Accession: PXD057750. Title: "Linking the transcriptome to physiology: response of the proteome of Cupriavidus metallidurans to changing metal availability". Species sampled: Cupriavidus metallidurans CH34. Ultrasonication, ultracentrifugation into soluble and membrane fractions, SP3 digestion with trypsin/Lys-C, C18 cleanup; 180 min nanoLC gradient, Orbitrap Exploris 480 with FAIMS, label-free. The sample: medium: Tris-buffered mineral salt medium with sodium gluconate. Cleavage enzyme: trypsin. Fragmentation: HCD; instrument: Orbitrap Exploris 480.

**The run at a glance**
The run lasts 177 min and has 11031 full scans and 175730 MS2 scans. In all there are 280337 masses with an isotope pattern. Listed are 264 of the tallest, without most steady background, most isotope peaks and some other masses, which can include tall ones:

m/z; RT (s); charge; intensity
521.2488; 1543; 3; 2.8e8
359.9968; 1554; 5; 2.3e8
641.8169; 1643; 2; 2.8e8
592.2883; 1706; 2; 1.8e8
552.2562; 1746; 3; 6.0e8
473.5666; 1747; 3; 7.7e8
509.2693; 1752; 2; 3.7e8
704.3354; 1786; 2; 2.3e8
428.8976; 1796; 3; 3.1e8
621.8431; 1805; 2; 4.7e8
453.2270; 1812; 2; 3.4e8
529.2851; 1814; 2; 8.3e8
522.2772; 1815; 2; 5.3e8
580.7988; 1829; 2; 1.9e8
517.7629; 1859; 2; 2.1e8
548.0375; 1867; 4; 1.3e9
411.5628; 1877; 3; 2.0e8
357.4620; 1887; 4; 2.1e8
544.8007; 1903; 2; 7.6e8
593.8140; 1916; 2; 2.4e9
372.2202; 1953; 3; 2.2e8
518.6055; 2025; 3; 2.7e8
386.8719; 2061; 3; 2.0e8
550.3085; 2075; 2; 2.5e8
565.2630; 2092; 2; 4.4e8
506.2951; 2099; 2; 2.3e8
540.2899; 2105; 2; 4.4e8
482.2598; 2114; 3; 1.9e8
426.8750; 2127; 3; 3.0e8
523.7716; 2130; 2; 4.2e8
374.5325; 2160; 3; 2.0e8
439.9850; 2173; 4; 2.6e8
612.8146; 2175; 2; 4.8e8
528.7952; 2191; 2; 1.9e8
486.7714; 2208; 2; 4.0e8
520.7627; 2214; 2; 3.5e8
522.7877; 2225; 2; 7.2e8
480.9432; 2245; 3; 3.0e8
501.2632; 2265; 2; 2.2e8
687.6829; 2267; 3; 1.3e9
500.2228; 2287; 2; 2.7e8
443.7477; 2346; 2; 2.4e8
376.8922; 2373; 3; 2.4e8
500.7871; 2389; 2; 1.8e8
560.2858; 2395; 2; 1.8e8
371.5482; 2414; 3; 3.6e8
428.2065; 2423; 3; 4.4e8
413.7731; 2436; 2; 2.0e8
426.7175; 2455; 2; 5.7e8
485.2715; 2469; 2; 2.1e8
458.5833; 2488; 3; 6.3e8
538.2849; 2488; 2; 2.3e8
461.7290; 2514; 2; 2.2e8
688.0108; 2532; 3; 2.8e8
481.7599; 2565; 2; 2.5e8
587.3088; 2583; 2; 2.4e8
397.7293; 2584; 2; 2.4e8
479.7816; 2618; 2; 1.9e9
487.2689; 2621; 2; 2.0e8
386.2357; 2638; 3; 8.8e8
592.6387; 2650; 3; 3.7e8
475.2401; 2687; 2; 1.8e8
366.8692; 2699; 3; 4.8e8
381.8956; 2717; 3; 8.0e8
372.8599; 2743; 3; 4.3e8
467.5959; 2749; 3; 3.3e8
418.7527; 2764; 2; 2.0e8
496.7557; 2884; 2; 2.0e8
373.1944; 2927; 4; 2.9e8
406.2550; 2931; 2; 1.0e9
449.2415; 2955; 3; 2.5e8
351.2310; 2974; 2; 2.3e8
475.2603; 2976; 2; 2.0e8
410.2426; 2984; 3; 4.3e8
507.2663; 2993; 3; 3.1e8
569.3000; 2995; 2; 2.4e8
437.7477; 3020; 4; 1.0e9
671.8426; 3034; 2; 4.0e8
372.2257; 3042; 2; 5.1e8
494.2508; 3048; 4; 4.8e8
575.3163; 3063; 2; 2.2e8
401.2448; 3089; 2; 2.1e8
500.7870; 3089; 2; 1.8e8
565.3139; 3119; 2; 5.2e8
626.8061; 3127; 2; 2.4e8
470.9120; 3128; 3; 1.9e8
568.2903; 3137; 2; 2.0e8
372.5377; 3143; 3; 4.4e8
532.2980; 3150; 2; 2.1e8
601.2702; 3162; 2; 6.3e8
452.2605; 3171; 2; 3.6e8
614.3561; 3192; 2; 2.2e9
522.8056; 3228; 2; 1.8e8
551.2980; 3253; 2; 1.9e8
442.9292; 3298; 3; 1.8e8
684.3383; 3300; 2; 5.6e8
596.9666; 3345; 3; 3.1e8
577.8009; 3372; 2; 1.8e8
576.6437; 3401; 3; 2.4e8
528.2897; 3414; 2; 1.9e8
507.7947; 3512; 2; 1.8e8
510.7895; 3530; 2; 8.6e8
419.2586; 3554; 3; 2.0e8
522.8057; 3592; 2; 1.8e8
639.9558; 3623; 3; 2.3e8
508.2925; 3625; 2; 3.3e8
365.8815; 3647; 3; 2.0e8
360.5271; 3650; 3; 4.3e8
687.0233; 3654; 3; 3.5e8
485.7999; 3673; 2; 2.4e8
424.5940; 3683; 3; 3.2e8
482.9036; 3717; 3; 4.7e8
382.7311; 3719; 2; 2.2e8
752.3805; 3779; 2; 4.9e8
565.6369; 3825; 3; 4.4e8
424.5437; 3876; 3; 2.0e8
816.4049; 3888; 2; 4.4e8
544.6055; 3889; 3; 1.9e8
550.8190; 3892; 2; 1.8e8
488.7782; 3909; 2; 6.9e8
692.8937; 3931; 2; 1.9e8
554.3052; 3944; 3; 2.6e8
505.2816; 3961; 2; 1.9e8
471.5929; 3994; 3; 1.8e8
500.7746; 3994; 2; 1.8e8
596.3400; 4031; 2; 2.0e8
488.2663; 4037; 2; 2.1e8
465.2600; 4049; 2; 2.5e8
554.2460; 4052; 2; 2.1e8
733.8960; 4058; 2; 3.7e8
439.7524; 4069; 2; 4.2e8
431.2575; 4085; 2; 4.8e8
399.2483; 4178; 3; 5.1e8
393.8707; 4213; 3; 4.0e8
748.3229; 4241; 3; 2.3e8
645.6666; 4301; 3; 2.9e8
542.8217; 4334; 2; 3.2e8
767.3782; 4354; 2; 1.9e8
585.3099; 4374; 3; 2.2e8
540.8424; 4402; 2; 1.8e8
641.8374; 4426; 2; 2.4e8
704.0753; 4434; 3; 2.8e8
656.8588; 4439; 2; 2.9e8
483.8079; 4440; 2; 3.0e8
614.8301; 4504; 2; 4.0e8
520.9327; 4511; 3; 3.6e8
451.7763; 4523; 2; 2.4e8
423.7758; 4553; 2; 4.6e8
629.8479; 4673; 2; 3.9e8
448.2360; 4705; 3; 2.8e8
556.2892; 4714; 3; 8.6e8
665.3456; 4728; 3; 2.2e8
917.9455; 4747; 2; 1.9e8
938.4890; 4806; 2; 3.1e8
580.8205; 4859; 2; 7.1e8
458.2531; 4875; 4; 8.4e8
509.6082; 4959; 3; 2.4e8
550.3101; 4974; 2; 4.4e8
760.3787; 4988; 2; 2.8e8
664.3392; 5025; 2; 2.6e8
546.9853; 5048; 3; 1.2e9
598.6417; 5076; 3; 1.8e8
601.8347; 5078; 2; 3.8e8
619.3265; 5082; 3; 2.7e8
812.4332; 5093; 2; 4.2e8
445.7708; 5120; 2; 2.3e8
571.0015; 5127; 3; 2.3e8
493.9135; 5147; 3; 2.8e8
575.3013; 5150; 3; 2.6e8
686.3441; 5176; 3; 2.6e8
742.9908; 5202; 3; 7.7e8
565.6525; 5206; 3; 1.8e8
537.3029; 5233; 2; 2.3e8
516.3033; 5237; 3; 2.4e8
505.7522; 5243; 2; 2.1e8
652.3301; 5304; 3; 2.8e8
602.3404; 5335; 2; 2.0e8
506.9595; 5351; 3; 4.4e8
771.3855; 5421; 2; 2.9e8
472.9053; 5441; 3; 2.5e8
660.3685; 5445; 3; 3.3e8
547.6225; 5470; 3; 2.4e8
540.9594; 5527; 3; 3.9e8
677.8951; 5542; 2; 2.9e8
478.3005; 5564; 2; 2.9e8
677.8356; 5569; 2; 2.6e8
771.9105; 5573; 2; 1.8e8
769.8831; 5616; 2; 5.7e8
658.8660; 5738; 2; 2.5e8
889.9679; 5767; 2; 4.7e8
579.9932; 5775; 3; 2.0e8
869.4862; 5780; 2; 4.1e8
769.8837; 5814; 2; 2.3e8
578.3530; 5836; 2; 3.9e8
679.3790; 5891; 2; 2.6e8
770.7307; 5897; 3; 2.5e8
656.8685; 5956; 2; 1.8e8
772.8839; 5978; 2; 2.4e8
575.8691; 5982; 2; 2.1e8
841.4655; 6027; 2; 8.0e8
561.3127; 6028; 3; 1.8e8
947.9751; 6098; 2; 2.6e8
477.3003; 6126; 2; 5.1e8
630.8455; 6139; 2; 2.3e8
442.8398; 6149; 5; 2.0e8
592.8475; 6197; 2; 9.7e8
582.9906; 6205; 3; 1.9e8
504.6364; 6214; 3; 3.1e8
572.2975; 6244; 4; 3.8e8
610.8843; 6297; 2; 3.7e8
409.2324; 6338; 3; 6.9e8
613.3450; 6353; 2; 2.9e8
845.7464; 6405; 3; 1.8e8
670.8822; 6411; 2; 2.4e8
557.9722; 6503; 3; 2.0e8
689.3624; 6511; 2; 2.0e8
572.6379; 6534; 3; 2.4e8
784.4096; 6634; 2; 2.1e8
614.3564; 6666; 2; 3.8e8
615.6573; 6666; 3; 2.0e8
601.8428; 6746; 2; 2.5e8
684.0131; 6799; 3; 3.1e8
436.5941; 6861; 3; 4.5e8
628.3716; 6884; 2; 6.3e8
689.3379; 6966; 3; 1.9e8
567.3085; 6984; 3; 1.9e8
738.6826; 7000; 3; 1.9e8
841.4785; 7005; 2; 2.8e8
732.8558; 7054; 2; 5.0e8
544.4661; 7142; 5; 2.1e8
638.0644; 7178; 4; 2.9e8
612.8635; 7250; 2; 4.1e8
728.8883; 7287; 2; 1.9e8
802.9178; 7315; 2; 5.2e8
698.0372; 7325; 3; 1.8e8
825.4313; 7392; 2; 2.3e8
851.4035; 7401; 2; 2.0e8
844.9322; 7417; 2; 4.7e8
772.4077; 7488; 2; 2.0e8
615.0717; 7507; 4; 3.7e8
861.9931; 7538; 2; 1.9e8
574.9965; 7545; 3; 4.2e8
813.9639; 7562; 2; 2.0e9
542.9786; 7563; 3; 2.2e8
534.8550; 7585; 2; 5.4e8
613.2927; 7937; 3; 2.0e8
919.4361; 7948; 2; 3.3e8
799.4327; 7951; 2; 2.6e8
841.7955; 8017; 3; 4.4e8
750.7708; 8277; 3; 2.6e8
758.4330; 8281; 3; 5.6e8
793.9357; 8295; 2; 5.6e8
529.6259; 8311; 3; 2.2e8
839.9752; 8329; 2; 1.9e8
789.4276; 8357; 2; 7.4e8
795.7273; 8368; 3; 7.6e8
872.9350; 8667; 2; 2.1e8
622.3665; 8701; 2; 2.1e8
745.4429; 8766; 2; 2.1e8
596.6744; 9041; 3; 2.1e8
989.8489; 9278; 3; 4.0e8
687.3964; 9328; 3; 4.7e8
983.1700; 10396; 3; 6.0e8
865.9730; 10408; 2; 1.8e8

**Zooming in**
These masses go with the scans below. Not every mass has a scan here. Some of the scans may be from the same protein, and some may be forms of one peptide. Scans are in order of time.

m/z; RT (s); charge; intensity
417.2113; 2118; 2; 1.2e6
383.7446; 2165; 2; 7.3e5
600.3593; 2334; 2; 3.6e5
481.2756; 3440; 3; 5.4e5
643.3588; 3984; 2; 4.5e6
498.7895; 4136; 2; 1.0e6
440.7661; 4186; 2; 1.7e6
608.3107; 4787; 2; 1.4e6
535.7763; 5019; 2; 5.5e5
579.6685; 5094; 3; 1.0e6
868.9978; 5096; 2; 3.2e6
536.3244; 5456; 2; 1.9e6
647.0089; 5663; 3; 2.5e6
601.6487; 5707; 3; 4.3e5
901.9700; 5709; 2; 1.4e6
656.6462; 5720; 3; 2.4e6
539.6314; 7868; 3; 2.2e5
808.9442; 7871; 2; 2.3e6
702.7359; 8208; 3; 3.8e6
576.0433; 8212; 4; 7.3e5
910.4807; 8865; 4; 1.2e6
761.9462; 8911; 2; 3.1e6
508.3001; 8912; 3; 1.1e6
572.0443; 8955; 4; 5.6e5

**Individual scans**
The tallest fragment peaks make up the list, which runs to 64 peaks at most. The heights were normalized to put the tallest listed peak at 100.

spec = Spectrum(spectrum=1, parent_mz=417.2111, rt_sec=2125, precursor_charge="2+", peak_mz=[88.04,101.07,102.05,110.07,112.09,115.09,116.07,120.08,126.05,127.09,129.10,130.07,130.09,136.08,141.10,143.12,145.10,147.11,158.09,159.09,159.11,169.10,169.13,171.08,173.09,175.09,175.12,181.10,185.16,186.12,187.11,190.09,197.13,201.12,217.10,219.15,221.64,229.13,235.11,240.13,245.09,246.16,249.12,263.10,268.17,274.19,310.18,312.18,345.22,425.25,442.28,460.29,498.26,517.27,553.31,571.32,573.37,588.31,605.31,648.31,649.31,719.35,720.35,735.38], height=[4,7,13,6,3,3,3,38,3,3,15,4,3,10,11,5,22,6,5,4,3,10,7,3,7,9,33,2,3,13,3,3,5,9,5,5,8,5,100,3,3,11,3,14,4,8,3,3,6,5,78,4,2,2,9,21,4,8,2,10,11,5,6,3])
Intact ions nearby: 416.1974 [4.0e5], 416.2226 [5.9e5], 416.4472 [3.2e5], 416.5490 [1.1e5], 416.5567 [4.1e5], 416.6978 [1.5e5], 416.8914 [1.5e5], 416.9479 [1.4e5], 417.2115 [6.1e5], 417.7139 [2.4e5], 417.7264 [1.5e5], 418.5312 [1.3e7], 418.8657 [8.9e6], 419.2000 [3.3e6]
Marked peaks: y1 +R at 175.12 | y2 +A at 246.16 | y3 +V at 345.22 | y4 +P at 442.28 | y4 2+ at 221.64 | y5 +E at 571.32 | b2 +DF at 263.10 | y1-NH3 at 158.09 | y2-NH3 at 229.13 | y4-NH3 at 425.25 | y5-H2O at 553.31 | b2-H2O at 245.09 | a1 at 88.04 | a2 at 235.11 | internal PV-CO at 169.13 | internal PV at 197.13 | internal PVA at 268.17 | imm(E) at 102.05 | imm(R-NH3) at 112.09 | imm(F) at 120.08
Peptide candidates:
- DFEPVAR: near certain
Protein: Extra-cytoplasmic solute receptor (bugT, Q1LDG3)

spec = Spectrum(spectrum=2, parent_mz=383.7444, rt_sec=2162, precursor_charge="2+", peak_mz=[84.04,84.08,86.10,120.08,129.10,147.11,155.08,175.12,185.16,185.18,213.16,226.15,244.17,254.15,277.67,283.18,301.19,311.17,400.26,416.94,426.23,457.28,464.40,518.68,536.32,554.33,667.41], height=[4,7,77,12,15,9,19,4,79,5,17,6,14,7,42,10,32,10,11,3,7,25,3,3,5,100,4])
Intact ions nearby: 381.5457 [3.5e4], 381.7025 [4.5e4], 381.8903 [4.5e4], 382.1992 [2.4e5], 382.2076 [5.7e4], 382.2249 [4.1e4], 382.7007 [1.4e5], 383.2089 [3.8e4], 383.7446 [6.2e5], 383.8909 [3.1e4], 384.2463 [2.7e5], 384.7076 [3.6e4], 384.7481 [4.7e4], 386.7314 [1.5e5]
Marked peaks: y1 +K at 147.11 | y2 +P at 244.17 | y3 +G at 301.19 | y4 +V at 400.26 | y5 +G at 457.28 | y6 +P at 554.33 | y6 2+ at 277.67 | y7 +L at 667.41 | b2 +VL at 213.16 | y1-H2O at 129.10 | y2-H2O at 226.15 | y3-H2O at 283.18 | a2 at 185.16 | internal PG at 155.08 | internal PGV at 254.15 | internal PGVG at 311.17 | imm(K-NH3) at 84.08 | imm(L/I) at 86.10
Peptide candidates:
- VLPGVGPK: near certain
Protein: Recombination protein RecR (recR, Q1LLH0)

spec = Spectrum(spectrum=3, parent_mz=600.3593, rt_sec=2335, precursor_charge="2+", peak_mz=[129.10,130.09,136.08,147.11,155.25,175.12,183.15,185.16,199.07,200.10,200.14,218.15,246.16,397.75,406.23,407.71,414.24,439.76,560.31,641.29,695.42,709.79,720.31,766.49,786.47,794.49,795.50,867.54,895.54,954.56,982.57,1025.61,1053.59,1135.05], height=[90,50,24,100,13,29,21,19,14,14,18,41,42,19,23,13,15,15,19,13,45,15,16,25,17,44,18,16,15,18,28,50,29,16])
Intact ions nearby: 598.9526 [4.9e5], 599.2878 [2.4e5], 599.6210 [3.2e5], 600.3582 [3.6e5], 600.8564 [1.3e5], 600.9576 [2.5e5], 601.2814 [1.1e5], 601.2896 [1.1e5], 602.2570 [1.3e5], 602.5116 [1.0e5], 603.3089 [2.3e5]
Marked peaks: y1 +K at 147.11 | y2 +A at 218.15 | y4 +TS at 406.23 | y8 at 786.47 | b4 at 414.24 | b7 +PLA at 695.42 | b8 +V at 794.49 | b8 2+ at 397.75 | b9 +T at 895.54 | b10 +S at 982.57 | b11 +A at 1053.59 | y1-H2O at 129.10 | y1-NH3 at 130.09 | y2-H2O at 200.14 | b9-NH3 2+ at 439.76 | a9 at 867.54 | a11 at 1025.61
Peptide candidates:
- GSLRPLAVTSAK: near certain
Protein: Extra-cytoplasmic solute receptor (bugT, Q1LDG3)

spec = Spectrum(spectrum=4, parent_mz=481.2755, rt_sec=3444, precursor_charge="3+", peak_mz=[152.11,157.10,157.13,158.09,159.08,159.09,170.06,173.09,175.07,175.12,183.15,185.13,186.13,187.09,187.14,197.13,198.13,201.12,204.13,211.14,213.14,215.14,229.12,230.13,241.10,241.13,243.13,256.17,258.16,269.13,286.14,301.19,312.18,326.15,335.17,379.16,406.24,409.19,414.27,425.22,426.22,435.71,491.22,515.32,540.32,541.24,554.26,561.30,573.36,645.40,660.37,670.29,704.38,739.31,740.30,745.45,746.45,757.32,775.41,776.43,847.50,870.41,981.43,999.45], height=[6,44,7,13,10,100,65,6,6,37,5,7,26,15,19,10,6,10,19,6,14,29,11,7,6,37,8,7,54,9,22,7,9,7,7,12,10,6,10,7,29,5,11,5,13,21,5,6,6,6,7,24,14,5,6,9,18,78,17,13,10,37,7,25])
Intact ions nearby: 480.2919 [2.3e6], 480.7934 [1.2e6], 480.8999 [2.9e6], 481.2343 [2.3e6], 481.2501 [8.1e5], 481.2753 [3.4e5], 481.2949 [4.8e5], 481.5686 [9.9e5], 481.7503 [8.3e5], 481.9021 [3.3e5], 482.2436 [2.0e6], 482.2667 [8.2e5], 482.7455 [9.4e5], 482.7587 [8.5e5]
Marked peaks: y1 +R at 175.12 | y5 at 561.30 | y6 +V at 660.37 | b5 at 540.32 | y1-NH3 at 158.09 | y2-H2O at 258.16
Peptide candidates:
- RVVANIEVADVTR: toss-up
Protein: Glyoxalase/bleomycin resistance protein/dioxygenase (Rmet_4285, Q1LFC5), if the peptide is right
Looks chimeric with: WVGVELSEDNHR, charge 3, m/z 480.90; its peaks: y3 at 426.22 | y4 at 541.24 | y5 at 670.29 | y6 at 757.32 | y7 at 870.41 | y8 at 999.45

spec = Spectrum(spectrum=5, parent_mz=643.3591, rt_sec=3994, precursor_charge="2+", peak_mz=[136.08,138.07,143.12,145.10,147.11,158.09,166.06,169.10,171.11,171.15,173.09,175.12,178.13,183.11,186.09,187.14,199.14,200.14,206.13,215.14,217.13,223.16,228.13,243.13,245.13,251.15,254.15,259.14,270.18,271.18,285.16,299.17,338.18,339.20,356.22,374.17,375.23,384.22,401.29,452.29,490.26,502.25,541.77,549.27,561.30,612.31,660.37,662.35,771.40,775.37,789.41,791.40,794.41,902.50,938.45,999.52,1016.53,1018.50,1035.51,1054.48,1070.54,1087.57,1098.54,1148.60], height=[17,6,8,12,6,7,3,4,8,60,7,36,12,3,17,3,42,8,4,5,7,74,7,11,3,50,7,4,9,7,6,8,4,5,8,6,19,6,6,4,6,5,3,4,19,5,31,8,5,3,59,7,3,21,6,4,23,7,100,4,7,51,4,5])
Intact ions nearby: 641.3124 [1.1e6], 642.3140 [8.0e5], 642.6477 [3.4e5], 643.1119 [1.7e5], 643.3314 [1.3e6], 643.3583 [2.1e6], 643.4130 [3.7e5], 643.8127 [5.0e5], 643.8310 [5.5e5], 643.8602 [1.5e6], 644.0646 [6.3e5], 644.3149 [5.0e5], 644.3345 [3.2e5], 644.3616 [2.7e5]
Marked peaks: y1 +R at 175.12 | y3 +VT at 375.23 | y4 +D at 490.26 | y5 +A at 561.30 | y6 +V at 660.37 | y7 +E at 789.41 | y8 +I at 902.50 | y9 +N at 1016.53 | y10 +A at 1087.57 | b2 +VV at 199.14 | b3 +A at 270.18 | b4 +N at 384.22 | y1-NH3 at 158.09 | y2-NH3 at 259.14 | y7-H2O at 771.40 | y10-NH3 at 1070.54 | a2 at 171.15 | internal VA-CO at 143.12 | internal VA at 171.11 | internal AN at 186.09 | internal NI-CO at 200.14 | internal IE-CO at 215.14 | internal NI at 228.13 | internal IE at 243.13 | internal VAN at 285.16 | internal ANI at 299.17
Peptide candidates:
- VVANIEVADVTR: near certain
Protein: Glyoxalase/bleomycin resistance protein/dioxygenase (Rmet_4285, Q1LFC5)

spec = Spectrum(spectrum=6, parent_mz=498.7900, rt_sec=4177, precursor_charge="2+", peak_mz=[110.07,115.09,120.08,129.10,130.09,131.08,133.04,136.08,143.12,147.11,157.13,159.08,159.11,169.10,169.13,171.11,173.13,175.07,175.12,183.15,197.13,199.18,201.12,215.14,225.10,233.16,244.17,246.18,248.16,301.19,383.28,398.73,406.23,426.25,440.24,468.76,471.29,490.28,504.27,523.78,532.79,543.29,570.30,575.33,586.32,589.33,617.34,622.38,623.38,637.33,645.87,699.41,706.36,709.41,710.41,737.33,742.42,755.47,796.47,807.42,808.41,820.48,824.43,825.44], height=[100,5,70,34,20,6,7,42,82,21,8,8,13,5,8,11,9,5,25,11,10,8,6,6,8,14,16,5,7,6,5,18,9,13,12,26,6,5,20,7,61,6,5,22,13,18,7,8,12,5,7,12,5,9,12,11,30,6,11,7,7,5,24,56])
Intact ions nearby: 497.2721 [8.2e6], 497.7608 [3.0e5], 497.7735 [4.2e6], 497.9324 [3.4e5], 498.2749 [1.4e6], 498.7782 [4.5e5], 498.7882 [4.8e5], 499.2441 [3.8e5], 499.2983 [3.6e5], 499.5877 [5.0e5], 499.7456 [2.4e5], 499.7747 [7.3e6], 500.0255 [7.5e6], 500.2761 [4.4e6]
Marked peaks: y1 +K at 147.11 | y2 +P at 244.17 | y3 +G at 301.19 | y5 +GI at 471.29 | y6 +D at 586.32 | y7 +L at 699.41 | y8 2+ +P at 398.73 | b2 +LS at 201.12 | y1-H2O at 129.10 | y1-NH3 at 130.09 | a2 at 173.13 | p-NH3 2+ at 490.28
Peptide candidates:
- LSPLDGIGPK: very likely
Protein: Recombination protein RecR (recR, Q1LLH0)

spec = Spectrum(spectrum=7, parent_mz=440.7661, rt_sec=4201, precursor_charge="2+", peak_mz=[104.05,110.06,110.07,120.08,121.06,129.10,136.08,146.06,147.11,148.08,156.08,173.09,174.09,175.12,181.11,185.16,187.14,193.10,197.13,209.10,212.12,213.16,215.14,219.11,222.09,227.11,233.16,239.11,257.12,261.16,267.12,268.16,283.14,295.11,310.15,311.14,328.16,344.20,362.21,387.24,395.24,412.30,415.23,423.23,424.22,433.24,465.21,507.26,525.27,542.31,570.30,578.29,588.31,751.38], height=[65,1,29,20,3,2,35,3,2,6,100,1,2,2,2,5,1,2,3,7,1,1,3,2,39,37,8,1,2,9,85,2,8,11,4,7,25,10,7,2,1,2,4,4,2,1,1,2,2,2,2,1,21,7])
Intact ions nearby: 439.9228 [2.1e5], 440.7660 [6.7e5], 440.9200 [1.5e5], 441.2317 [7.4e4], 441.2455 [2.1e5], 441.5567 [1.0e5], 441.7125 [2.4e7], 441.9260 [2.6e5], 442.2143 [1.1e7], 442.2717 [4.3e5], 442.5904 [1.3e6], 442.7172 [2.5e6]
Marked peaks: y2 +HT at 257.12 | y3 +A at 328.16 | b2 +LV at 213.16 | y2-H2O at 239.11 | y3-H2O at 310.15 | y4-H2O at 423.23 | y4-H2O 2+ at 212.12 | a2 at 185.16 | imm(H) at 110.07
Peptide candidates:
- LVNILAHT: very likely
Protein: Glyoxalase/bleomycin resistance protein/dioxygenase (Rmet_4285, Q1LFC5)

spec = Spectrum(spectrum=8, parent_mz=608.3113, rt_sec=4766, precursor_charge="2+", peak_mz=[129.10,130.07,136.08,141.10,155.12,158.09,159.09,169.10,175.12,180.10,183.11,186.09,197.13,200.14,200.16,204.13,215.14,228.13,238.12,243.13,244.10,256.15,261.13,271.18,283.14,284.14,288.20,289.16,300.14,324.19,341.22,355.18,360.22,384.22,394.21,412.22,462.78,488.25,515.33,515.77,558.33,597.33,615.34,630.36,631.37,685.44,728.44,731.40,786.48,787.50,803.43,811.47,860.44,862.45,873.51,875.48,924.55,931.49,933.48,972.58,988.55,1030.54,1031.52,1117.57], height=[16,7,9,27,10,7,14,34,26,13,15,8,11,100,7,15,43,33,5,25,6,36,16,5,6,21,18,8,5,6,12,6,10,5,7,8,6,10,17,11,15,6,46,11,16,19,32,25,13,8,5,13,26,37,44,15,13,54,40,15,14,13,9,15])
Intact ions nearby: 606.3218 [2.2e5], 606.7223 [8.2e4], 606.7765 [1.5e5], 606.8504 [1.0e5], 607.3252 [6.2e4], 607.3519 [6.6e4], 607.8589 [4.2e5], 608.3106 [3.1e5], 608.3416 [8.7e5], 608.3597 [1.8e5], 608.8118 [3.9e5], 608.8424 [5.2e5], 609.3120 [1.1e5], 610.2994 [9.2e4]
Marked peaks: y1 +R at 175.12 | y3 +GG at 289.16 | y5 +LL at 515.33 | y6 +D at 630.36 | y7 +T at 731.40 | y8 +M at 862.45 | y9 +A at 933.48 | y10 +P at 1030.54 | y10 2+ at 515.77 | b3 +GGA at 186.09 | b4 +P at 283.14 | a3 at 158.09
Peptide candidates:
- GGAPAMTDLLGGR: near certain
Protein: Extra-cytoplasmic solute receptor (bugT, Q1LDG3)
Looks chimeric with: NILM[+15.9949]IGPTGVGK, charge 2, m/z 608.34; its peaks: y2 at 204.13 | b2 at 228.13 | b3 at 341.22 | y4 at 360.22 | b4 at 488.25 | y6 at 558.33 | y7 at 615.34 | y8 at 728.44 | y10 at 988.55

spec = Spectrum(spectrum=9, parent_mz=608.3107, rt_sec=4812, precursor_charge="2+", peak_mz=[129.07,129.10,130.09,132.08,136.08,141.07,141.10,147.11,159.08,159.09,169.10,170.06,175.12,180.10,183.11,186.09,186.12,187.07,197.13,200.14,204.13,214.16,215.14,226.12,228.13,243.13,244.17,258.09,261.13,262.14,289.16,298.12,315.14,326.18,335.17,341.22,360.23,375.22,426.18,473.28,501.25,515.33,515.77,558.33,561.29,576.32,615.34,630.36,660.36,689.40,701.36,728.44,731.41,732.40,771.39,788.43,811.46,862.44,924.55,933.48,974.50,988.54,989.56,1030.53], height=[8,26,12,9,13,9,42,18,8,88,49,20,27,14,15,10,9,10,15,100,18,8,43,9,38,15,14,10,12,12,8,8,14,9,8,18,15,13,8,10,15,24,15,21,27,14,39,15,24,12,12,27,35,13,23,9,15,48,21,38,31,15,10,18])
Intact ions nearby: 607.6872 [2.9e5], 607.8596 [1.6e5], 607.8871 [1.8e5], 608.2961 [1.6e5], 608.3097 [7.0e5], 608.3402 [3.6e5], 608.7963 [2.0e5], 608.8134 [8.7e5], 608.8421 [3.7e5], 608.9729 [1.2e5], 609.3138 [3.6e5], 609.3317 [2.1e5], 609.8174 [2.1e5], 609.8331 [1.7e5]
Same precursor as scan 8. Recurring here: scan 8's y3, y5, y6, y7, y8, y9, y10 and y10 2+.
Marked peaks: y1 +R at 175.12 | y3 +GG at 289.16 | y5 +LL at 515.33 | y6 +D at 630.36 | y7 +T at 731.41 | y8 +M at 862.44 | y9 +A at 933.48 | y10 +P at 1030.53 | y10 2+ at 515.77 | b3 +GGA at 186.09
Peptide candidates:
- GGAPAMTDLLGGR: near certain
Protein: Extra-cytoplasmic solute receptor (bugT, Q1LDG3)
Looks chimeric with: NILM[+15.9949]IGPTGVGK, charge 2, m/z 608.34; its peaks: y1 at 147.11 | y2 at 204.13 | b2 at 228.13 | b3 at 341.22 | y4 at 360.23 | y6 at 558.33 | y7 at 615.34

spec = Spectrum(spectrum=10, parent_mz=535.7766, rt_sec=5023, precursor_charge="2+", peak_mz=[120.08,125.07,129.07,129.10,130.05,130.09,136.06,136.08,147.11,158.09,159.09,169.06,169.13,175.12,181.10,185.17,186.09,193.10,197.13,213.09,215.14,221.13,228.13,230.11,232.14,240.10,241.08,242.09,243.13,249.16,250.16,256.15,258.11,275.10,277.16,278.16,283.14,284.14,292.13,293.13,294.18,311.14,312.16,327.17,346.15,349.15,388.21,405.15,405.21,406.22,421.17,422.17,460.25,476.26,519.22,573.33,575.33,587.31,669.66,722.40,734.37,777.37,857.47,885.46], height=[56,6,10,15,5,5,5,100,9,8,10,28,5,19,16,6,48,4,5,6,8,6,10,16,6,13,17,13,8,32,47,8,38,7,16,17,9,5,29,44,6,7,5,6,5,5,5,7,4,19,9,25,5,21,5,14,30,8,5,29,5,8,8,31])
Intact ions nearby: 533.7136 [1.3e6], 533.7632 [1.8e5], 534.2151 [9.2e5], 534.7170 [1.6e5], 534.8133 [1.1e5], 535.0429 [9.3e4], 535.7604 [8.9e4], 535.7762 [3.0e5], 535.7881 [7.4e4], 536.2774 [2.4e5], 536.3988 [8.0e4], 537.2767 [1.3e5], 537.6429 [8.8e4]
Marked peaks: y1 +R at 175.12 | y2 +G at 232.14 | y4 +LM at 476.26 | y5 +V at 575.33 | y6 +F at 722.40 | y7 +Y at 885.46 | b2 +GQ at 186.09 | b3 +Y at 349.15 | y3-NH3 at 346.15 | b2-NH3 at 169.06 | a2 at 158.09 | imm(F) at 120.08 | imm(Y) at 136.08
Peptide candidates:
- GQYFVLMGR: near certain
Protein: Recombination protein RecR (recR, Q1LLH0)

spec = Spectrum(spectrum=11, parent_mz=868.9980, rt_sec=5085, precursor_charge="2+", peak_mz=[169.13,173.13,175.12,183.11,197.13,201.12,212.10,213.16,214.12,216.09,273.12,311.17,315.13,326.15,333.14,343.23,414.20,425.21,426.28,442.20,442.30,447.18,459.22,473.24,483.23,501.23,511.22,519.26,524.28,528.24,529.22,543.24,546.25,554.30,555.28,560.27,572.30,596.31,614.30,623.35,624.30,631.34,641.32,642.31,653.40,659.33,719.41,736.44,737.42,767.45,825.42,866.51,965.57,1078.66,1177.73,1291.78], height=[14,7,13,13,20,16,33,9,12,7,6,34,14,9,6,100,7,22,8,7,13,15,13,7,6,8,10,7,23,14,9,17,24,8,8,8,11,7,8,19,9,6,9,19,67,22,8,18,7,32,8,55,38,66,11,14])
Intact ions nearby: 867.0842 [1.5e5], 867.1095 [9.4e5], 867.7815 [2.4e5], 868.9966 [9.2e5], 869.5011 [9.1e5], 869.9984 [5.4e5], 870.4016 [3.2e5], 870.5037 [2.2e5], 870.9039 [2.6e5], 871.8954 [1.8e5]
Marked peaks: y3 +PVK at 343.23 | y4 +V at 442.30 | y6 +PN at 653.40 | y7 +N at 767.45 | y8 +V at 866.51 | y9 +V at 965.57 | y10 +L at 1078.66 | y11 +V at 1177.73 | y12 +N at 1291.78 | b2 +IS at 201.12 | b6 at 560.27 | b7 +V at 659.33 | b2-H2O at 183.11 | b6-NH3 at 543.24 | b7-H2O at 641.32 | b7-NH3 at 642.31 | a2 at 173.13 | a7 at 631.34 | internal VP-CO at 169.13 | internal VP at 197.13 | internal NP at 212.10 | internal VL at 213.16 | internal NV at 214.12 | internal VNP at 311.17 | internal NPN at 326.15 | internal SSGT at 333.14 | internal VNPN at 425.21
Peptide candidates:
- ISSGTNVLVVNPNVPVK: near certain
Protein: Extra-cytoplasmic solute receptor (bugT, Q1LDG3)

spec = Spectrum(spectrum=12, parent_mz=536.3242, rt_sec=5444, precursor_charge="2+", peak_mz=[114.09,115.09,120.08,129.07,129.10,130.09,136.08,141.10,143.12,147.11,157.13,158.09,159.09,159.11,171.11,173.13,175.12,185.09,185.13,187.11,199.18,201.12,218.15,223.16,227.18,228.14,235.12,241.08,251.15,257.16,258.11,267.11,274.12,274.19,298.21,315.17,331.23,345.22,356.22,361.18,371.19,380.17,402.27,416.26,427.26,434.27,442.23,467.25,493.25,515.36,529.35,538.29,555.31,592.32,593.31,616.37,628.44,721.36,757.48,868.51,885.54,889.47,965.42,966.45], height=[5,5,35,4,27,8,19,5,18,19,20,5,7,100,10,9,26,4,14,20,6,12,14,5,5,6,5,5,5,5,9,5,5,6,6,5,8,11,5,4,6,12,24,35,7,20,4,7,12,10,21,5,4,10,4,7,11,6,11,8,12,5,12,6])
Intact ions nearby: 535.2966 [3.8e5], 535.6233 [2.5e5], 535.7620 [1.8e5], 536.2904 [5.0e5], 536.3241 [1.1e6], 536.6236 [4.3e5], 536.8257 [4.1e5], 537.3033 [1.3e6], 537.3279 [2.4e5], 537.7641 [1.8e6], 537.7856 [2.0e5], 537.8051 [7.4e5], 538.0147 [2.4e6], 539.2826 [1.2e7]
Marked peaks: y1 +K at 147.11 | y2 +A at 218.15 | y3 +L at 331.23 | y4 +A at 402.27 | y5 +I at 515.36 | y6 +L at 628.44 | y7 +E at 757.48 | y8 +Q at 885.54 | b2 +SV at 187.11 | b3 +Q at 315.17 | y1-H2O at 129.10 | y1-NH3 at 130.09 | y2-NH3 at 201.12 | y8-NH3 at 868.51 | y8-H2O 2+ at 434.27 | a2 at 159.11 | internal LIA at 298.21 | internal QEL at 371.19 | internal ELIA at 427.26
Peptide candidates:
- SVQELIALAK: near certain
Protein: Extra-cytoplasmic solute receptor (bugT, Q1LDG3)

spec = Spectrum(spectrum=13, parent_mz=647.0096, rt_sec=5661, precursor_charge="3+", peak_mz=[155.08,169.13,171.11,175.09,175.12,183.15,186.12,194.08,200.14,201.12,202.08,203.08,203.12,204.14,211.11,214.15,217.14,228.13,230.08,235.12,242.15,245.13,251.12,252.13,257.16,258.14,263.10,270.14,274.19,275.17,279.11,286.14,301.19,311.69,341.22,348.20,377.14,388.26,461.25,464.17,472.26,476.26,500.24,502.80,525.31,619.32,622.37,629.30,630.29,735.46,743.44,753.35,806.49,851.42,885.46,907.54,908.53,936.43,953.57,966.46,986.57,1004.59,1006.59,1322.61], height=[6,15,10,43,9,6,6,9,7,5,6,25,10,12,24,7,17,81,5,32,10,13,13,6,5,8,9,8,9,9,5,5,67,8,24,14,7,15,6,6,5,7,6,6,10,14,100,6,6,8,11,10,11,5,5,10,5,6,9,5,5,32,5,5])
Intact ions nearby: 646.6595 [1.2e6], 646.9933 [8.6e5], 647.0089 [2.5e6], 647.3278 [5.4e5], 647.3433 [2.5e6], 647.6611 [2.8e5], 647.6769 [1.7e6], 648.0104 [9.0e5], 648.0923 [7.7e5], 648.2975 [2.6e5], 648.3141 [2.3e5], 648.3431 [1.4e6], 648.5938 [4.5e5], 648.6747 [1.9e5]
Marked peaks: y2 +QK at 275.17 | y3 +I at 388.26 | y4 +H at 525.31 | y5 +P at 622.37 | y5 2+ at 311.69 | y7 +AI at 806.49 | y8 +T at 907.54 | y9 +P at 1004.59 | y9 2+ at 502.80 | b2 +VQ at 228.13 | b3 +L at 341.22 | b4 +M at 472.26 | b5 +F at 619.32 | y2-H2O at 257.16 | b2-NH3 at 211.11 | a2 at 200.14 | internal NS at 202.08 | internal QL-CO at 214.15 | internal LM-CO at 217.14 | internal DN at 230.08 | internal PH at 235.12 | internal QL at 242.15 | internal LM at 245.13 | internal MF-CO at 251.12 | internal FD at 263.10 | internal PTA at 270.14 | internal MF at 279.11 | internal SPT at 286.14 | internal IPH at 348.20 | internal FDN at 377.14 | internal PHIQ at 476.26
Peptide candidates:
- VQLMFDNSPTAIPHIQK: near certain
Protein: Extra-cytoplasmic solute receptor (bugT, Q1LDG3)

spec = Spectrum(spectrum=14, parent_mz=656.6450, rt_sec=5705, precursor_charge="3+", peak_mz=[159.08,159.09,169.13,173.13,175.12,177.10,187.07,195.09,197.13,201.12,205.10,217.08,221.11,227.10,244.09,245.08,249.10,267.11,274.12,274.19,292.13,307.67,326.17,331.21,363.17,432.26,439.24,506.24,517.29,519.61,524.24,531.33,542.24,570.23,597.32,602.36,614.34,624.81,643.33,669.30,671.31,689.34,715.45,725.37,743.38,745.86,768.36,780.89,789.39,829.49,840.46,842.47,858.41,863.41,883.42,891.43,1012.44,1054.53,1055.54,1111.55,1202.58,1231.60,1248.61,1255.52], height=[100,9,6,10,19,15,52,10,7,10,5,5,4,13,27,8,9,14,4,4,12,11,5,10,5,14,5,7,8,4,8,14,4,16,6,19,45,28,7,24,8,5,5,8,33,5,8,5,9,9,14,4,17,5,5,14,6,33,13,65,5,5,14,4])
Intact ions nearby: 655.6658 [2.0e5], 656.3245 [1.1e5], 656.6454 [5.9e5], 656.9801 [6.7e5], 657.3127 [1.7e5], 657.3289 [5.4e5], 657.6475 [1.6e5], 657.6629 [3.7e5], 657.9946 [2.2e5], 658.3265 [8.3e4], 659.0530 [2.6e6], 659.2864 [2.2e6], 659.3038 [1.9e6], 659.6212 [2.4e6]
Marked peaks: y1 +R at 175.12 | y2 +V at 274.19 | y3 +G at 331.21 | y4 +W at 517.29 | y5 +P at 614.34 | y5 2+ at 307.67 | y6 +E at 743.38 | y7 +D at 858.41 | y9 +PV at 1054.53 | y10 +G at 1111.55 | y11 +H at 1248.61 | y11 2+ at 624.81 | y12 2+ +E at 689.34 | y14 2+ +SI at 789.39 | y16 2+ +GF at 891.43 | b2 +DA at 187.07 | b3 +G at 244.09 | y5-NH3 at 597.32 | y6-H2O at 725.37 | y11-NH3 at 1231.60 | a2 at 159.08 | internal PV-CO at 169.13 | internal SI-CO at 173.13 | internal GF-CO at 177.10 | internal HG at 195.09 | internal PV at 197.13 | internal SI at 201.12 | internal GF at 205.10 | internal DE-CO at 217.08 | internal EP at 227.10 | internal DE at 245.08 | internal EH-H2O at 249.10 | internal EH at 267.11 | internal GFS-H2O at 274.12 | internal GFS at 292.13 | internal AGFS at 363.17 | imm(W) at 159.09
Peptide candidates:
- DAGFSIEHGPVDEPWGVR: near certain
Protein: Glyoxalase/bleomycin resistance protein/dioxygenase (Rmet_4285, Q1LFC5)
Looks chimeric with: HSMDVVVDEENLAVSIGR, charge 3, m/z 657.33; its peaks: y4 at 432.26 | y5 at 531.33 | b5 at 570.23 | y6 at 602.36 | y7 at 715.45 | y8 at 829.49 | b9 at 1012.44 | b11 at 1255.52

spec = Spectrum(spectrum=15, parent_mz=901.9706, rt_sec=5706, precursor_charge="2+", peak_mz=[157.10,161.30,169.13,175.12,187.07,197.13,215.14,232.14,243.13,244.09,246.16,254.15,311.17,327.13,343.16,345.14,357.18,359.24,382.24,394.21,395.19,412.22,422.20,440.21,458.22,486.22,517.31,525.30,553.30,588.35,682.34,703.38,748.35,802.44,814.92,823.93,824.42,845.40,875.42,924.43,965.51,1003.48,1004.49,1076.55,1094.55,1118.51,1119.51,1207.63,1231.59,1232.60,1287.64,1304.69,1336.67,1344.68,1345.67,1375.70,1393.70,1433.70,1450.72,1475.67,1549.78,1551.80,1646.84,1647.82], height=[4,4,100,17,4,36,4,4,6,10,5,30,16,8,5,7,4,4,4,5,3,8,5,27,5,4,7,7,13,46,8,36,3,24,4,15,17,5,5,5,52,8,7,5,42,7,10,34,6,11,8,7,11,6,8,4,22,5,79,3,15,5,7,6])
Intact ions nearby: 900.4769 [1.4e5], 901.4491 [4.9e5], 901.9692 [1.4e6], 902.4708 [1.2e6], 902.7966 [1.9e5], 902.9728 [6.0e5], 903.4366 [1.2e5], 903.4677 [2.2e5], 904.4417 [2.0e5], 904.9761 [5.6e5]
Marked peaks: y1 +R at 175.12 | y2 +A at 246.16 | y3 +I at 359.24 | y5 +GT at 517.31 | y6 +A at 588.35 | y7 +D at 703.38 | y8 +V at 802.44 | y9 +Y at 965.51 | y10 +E at 1094.55 | y11 +L at 1207.63 | y12 +E at 1336.67 | y13 +G at 1393.70 | y14 +G at 1450.72 | y15 +V at 1549.78 | y16 +P at 1646.84 | y16 2+ at 823.93 | b2 +GV at 157.10 | b3 +P at 254.15 | y10-H2O at 1076.55 | y13-H2O at 1375.70 | y14-NH3 at 1433.70 | y16-H2O 2+ at 814.92 | internal VP-CO at 169.13 | internal GE at 187.07 | internal VP at 197.13 | internal TI at 215.14 | internal EL at 243.13 | internal PVGG at 311.17 | internal VGGE at 343.16 | internal GGEL at 357.18 | internal PVGGE at 440.21 | internal PVGGEL at 553.30
Peptide candidates:
- GVPVGGELEYVDAGTIAR: near certain
Protein: Recombination protein RecR (recR, Q1LLH0)
Looks chimeric with: ENTIIIDGAGDASAIEGR, charge 2, m/z 901.45; its peaks: y2 at 232.14 | b2 at 244.09 | b3 at 345.14 | b4 at 458.22 | y9 at 875.42 | y11 at 1003.48 | y12 at 1118.51 | y13 at 1231.59 | y14 at 1344.68

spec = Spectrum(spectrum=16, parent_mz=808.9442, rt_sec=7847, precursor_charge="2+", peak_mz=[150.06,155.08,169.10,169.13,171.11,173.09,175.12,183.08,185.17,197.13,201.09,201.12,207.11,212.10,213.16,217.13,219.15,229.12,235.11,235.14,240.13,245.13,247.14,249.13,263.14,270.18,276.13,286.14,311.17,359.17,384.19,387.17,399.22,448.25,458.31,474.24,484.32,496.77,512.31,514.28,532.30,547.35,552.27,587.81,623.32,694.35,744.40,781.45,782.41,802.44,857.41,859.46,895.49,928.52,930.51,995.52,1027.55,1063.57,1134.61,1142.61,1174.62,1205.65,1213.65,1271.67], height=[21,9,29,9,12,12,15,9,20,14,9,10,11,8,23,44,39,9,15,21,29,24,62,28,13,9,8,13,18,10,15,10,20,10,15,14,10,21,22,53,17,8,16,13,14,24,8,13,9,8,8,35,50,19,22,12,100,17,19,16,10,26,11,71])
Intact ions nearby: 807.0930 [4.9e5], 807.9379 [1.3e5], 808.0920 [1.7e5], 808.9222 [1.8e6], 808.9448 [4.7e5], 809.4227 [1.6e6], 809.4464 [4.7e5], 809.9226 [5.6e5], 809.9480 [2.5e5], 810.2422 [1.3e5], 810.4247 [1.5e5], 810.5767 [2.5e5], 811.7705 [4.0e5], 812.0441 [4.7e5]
Marked peaks: y1 +R at 175.12 | y4 +LIG at 458.31 | y8 at 802.44 | y9 +G at 859.46 | y11 +PA at 1027.55 | y11 2+ at 514.28 | y12 +F at 1174.62 | y12 2+ at 587.81 | y13 +P at 1271.67 | b2 +FV at 247.14 | a2 at 219.15 | internal PAGGT at 384.19 | internal DLIG at 399.22
Peptide candidates:
- FVVPFPAGGTADLIGR: near certain
Protein: Extra-cytoplasmic solute receptor (bugT, Q1LDG3)

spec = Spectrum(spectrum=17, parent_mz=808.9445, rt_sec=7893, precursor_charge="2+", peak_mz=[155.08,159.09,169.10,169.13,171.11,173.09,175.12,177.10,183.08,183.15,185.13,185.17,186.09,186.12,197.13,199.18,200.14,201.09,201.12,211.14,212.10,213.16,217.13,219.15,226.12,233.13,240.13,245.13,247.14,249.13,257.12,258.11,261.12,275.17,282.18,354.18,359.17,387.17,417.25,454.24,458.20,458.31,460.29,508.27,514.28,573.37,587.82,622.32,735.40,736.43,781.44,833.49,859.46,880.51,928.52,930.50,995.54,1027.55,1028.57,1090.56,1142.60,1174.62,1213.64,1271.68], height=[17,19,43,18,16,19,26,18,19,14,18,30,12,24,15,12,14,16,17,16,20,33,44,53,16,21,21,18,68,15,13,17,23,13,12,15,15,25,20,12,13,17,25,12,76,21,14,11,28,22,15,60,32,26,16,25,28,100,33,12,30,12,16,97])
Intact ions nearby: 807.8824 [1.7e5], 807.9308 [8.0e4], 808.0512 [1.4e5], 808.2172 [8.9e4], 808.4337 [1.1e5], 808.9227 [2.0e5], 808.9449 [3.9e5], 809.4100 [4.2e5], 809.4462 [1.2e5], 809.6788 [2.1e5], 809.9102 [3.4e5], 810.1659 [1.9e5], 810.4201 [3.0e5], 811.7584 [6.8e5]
Same precursor as scan 16. Recurring here: scan 16's y1, y4, y9, y11, y11 2+, y12, y12 2+ and y13.
Marked peaks: y1 +R at 175.12 | y4 +LIG at 458.31 | y9 at 859.46 | y10 +A at 930.50 | y11 +P at 1027.55 | y11 2+ at 514.28 | y12 +F at 1174.62 | y12 2+ at 587.82 | y13 +P at 1271.68 | y15 2+ +VV at 735.40 | b2 +FV at 247.14 | a2 at 219.15 | internal AGG at 186.09 | internal PAG at 226.12
Peptide candidates:
- FVVPFPAGGTADLIGR: near certain
Protein: Extra-cytoplasmic solute receptor (bugT, Q1LDG3)
Looks chimeric with: EAGFAFDVAYTSVLK, charge 2, m/z 809.41; its peaks: b2 at 201.09 | b3 at 258.11 | y7 at 781.44 | y8 at 880.51 | y9 at 995.54 | y10 at 1142.60 | y11 at 1213.64

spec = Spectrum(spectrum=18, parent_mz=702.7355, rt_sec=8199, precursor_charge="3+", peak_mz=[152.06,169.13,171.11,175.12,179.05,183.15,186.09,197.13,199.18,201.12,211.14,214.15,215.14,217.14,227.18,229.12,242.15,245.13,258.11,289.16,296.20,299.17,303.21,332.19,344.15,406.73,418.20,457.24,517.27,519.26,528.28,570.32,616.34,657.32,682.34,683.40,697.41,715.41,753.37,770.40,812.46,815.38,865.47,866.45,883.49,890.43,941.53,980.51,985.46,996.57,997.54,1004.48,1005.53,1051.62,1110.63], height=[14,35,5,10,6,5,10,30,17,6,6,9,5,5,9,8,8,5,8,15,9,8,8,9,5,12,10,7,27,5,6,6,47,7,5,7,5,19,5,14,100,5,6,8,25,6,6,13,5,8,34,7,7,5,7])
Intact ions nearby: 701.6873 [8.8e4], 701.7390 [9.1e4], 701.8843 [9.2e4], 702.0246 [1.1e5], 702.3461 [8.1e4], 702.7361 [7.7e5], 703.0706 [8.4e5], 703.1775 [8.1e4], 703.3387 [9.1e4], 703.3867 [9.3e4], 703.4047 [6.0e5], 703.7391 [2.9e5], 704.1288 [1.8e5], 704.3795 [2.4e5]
Marked peaks: y1 +R at 175.12 | y2 +N at 289.16 | y3 +E at 418.20 | y4 +V at 517.27 | y5 +V at 616.34 | y6 +V at 715.41 | y7 +P at 812.46 | y7 2+ at 406.73 | y9 +GQ at 997.54 | y10 +L at 1110.63 | b2 +LI at 227.18 | b5 +SQQ at 570.32 | b6 +L at 683.40 | b8 +AE at 883.49 | b9 +I at 996.57 | y6-H2O at 697.41 | y9-NH3 at 980.51 | b3-H2O at 296.20 | b8-H2O at 865.47 | b8-NH3 at 866.45 | a2 at 199.18 | internal PV-CO at 169.13 | internal LG at 171.11 | internal GQ at 186.09 | internal PV at 197.13 | internal IS at 201.12 | internal QL-CO at 214.15 | internal VE at 229.12 | internal QL at 242.15 | internal LGQ at 299.17 | internal SQQ at 344.15 | internal ISQQ at 457.24
Peptide candidates:
- LISQQLAEILGQPVVVENR: near certain
Protein: Extra-cytoplasmic solute receptor (bugT, Q1LDG3)

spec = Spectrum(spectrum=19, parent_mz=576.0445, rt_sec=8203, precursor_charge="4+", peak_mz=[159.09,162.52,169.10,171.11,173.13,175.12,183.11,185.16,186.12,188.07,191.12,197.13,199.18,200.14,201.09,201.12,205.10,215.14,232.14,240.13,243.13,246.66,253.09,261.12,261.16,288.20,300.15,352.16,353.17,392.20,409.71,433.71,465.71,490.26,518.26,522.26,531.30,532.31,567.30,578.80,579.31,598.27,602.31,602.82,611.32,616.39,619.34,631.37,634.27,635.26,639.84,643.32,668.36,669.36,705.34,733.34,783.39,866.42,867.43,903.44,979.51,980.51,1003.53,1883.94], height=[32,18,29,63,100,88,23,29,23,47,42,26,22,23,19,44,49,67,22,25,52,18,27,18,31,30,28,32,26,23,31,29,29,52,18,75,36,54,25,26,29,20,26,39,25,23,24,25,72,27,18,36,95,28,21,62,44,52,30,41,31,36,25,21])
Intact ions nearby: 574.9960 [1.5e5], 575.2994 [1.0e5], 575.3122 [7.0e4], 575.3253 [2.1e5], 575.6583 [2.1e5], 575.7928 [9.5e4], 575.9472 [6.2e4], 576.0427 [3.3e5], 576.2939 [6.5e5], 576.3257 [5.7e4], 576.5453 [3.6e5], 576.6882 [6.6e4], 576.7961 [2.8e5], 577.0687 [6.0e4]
Marked peaks: y1 +R at 175.12 | y2 +I at 288.20 | y4 +GW at 531.30 | y5 +H at 668.36 | y6 +D at 783.39 | y6 2+ at 392.20 | y7 2+ +M[+15.9949] at 465.71 | y8 2+ +L at 522.26 | y9 2+ +L at 578.80 | y10 2+ +E at 643.32 | b5 at 634.27 | b6 +V at 733.34 | b8 +LG at 903.44 | y8-CH4SO at 979.51 | y8-CH4SO 2+ at 490.26 | y10-CH4SO 2+ at 611.32 | a2 at 191.12 | internal GLE at 300.15 | imm(W) at 159.09 | y8-CH4SO isotope at 980.51
Peptide candidates:
- AFYHDVLGLELLM[+15.9949]DHGWIR: near certain
Protein: Glyoxalase/bleomycin resistance protein/dioxygenase (Rmet_4285, Q1LFC5)

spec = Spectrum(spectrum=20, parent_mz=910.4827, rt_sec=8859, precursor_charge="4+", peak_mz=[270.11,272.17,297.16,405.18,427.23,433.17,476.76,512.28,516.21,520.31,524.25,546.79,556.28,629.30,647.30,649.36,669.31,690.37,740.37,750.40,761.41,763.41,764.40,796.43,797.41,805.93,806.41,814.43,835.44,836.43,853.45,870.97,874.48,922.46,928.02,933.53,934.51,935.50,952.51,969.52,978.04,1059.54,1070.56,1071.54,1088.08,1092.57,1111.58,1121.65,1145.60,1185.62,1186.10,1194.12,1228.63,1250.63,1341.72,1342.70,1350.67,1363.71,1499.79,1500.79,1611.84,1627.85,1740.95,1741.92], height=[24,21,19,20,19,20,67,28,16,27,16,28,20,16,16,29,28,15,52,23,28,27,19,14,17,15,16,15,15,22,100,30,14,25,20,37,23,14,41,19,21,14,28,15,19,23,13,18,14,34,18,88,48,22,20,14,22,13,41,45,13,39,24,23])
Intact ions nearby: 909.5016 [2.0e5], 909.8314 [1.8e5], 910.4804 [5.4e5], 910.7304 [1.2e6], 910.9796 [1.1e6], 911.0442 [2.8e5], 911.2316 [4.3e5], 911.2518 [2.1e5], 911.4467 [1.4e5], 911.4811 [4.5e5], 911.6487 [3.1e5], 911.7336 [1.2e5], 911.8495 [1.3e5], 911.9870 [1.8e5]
Marked peaks: y5 at 649.36 | y6 +N at 763.41 | y8 +GI at 933.53 | y9 +H at 1070.56 | y11 +GT at 1228.63 | y12 +I at 1341.72 | y14 +GT at 1499.79 | y14 2+ at 750.40 | y15 +Q at 1627.85 | y15 2+ at 814.43 | y16 +L at 1740.95 | y16 2+ at 870.97 | y18 2+ +TL at 978.04 | y20 2+ +GY at 1088.08 | y21 2+ +D at 1145.60 | y22 2+ +P at 1194.12 | y22 3+ at 796.43 | b10 at 740.37 | b11 +L at 853.45 | b12 +V at 952.51 | y15-NH3 2+ at 805.93 | y18-NH3 2+ at 969.52 | y22-NH3 2+ at 1185.62 | b7-NH3 at 524.25 | b11-H2O at 835.44 | b11-NH3 at 836.43 | b12-H2O at 934.51 | b12-NH3 at 935.50 | b14-H2O at 1092.57 | internal PDG at 270.11 | internal PDGY at 433.17 | internal PDGYTL at 647.30 | y14 isotope at 1500.79
Peptide candidates:
- AGAGGNIGAALVASAAPDGYTLLQGTIGTHGINPTLYR: very likely
Protein: Extra-cytoplasmic solute receptor (bugT, Q1LDG3)

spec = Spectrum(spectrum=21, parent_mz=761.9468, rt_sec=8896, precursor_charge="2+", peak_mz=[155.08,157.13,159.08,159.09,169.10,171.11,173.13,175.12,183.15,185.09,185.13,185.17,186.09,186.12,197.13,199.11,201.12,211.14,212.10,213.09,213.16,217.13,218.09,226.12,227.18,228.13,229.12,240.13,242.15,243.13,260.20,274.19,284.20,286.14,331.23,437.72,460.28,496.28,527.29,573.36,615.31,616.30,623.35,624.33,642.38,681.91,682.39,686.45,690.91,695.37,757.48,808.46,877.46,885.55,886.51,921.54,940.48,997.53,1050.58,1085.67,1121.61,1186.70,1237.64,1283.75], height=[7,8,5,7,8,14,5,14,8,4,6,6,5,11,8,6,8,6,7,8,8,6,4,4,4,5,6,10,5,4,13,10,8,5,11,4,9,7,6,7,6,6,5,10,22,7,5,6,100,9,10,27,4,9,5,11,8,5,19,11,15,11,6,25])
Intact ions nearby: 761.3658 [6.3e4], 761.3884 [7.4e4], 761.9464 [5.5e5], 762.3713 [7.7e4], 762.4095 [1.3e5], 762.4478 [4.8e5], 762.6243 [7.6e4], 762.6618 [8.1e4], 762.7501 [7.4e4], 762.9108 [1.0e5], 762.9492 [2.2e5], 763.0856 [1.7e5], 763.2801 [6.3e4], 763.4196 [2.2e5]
Marked peaks: y2 +LK at 260.20 | y3 +A at 331.23 | y4 +E at 460.28 | y5 +I at 573.36 | y6 +L at 686.45 | y7 +A at 757.48 | y8 +Q at 885.55 | y10 +SL at 1085.67 | y11 +T at 1186.70 | y12 +P at 1283.75 | y12 2+ at 642.38 | y13 2+ +P at 690.91 | b3 +AAP at 240.13 | y13-H2O 2+ at 681.91 | y13-NH3 2+ at 682.39 | internal AL-CO at 157.13 | internal AP at 169.10 | internal PT-CO at 171.11 | internal SL-CO at 173.13 | internal AL at 185.13 | internal PT at 199.11 | internal SL at 201.12 | internal LI at 227.18 | internal IE at 243.13 | internal PPTSL at 496.28 | internal PPTSLQ at 624.33
Peptide candidates:
- AAPPTSLQALIEALK: near certain
Protein: Recombination protein RecR (recR, Q1LLH0)

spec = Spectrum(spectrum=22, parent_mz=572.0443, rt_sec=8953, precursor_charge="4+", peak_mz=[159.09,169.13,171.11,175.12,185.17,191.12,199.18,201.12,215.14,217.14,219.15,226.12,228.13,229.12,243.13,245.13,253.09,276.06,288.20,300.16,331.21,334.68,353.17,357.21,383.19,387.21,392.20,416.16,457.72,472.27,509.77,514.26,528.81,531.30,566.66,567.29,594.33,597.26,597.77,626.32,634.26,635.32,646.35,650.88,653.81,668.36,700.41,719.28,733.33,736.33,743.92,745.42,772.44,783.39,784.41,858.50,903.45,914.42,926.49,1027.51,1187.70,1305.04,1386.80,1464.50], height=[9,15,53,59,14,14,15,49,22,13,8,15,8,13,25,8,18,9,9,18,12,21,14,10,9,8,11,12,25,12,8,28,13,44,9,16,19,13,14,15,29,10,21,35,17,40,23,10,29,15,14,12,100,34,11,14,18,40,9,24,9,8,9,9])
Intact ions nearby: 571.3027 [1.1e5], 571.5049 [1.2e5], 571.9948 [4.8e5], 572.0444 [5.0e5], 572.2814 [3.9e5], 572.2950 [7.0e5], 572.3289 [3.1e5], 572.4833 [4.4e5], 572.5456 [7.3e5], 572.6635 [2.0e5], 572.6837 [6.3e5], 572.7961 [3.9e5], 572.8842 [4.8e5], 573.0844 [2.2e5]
Compared with scan 19, the neutral mass is about 16.00 Da lighter. The peaks in common include scan 19's b6, b8, y1, y2, y4, y5, y6 and y6 2+. Moved by the same mass, divided by the ion's charge: that scan's y7 2+ to 457.72, y8 2+ to 514.26, y10 2+ to 635.32.
Marked peaks: y1 +R at 175.12 | y2 +I at 288.20 | y4 +GW at 531.30 | y5 +H at 668.36 | y5 2+ at 334.68 | y6 +D at 783.39 | y6 2+ at 392.20 | y7 +M at 914.42 | y7 2+ at 457.72 | y8 +L at 1027.51 | y8 2+ at 514.26 | y10 2+ +EL at 635.32 | b5 at 634.26 | b6 +V at 733.33 | b8 +LG at 903.45 | y10-H2O 2+ at 626.32 | a2 at 191.12 | internal GLE at 300.16 | internal YHD at 416.16 | imm(W) at 159.09
Peptide candidates:
- AFYHDVLGLELLMDHGWIR: near certain
Protein: Glyoxalase/bleomycin resistance protein/dioxygenase (Rmet_4285, Q1LFC5)

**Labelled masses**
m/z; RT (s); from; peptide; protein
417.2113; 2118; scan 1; DFEPVAR; bugT
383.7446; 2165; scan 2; VLPGVGPK; recR
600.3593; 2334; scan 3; GSLRPLAVTSAK; bugT
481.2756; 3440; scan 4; RVVANIEVADVTR (uncertain); Glyoxalase/bleomycin resistance protein/dioxygenase (Q1LFC5), if the peptide is right
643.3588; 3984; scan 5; VVANIEVADVTR; Glyoxalase/bleomycin resistance protein/dioxygenase (Q1LFC5)
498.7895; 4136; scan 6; LSPLDGIGPK; recR
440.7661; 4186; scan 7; LVNILAHT; Glyoxalase/bleomycin resistance protein/dioxygenase (Q1LFC5)
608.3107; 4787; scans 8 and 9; GGAPAMTDLLGGR; bugT
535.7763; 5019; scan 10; GQYFVLMGR; recR
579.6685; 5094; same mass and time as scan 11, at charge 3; ISSGTNVLVVNPNVPVK; bugT
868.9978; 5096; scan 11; ISSGTNVLVVNPNVPVK; bugT
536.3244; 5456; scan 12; SVQELIALAK; bugT
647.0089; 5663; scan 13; VQLMFDNSPTAIPHIQK; bugT
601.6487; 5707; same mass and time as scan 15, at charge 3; GVPVGGELEYVDAGTIAR; recR
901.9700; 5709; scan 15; GVPVGGELEYVDAGTIAR; recR
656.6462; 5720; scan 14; DAGFSIEHGPVDEPWGVR; Glyoxalase/bleomycin resistance protein/dioxygenase (Q1LFC5)
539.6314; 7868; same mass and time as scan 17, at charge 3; FVVPFPAGGTADLIGR; bugT
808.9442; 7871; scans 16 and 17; FVVPFPAGGTADLIGR; bugT
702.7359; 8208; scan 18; LISQQLAEILGQPVVVENR; bugT
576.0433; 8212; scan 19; AFYHDVLGLELLM[+15.9949]DHGWIR; Glyoxalase/bleomycin resistance protein/dioxygenase (Q1LFC5)
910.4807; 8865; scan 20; AGAGGNIGAALVASAAPDGYTLLQGTIGTHGINPTLYR; bugT
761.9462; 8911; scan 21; AAPPTSLQALIEALK; recR
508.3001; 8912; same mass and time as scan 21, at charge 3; AAPPTSLQALIEALK; recR
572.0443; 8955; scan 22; AFYHDVLGLELLMDHGWIR; Glyoxalase/bleomycin resistance protein/dioxygenase (Q1LFC5)

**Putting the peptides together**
- Scans 1, 3, 8, 9, 11, 12, 13, 16, 17, 18 and 20: 9 peptides of Extra-cytoplasmic solute receptor (bugT, Q1LDG3). These scans cover residues 39-111, 120-153 and 192-233 of its 329 residues.
- Scans 2, 6, 10, 15 and 21: 5 peptides of Recombination protein RecR (recR, Q1LLH0). These scans cover residues 3-25, 104-122 and 179-196 of its 204 residues.
- Scans 5, 7, 14, 19 and 22: 4 peptides of Glyoxalase/bleomycin resistance protein/dioxygenase (Rmet_4285, Q1LFC5). These scans cover residues 27-38, 41-59, 102-119 and 130-137 of its 137 residues. Scan 4 may belong here too.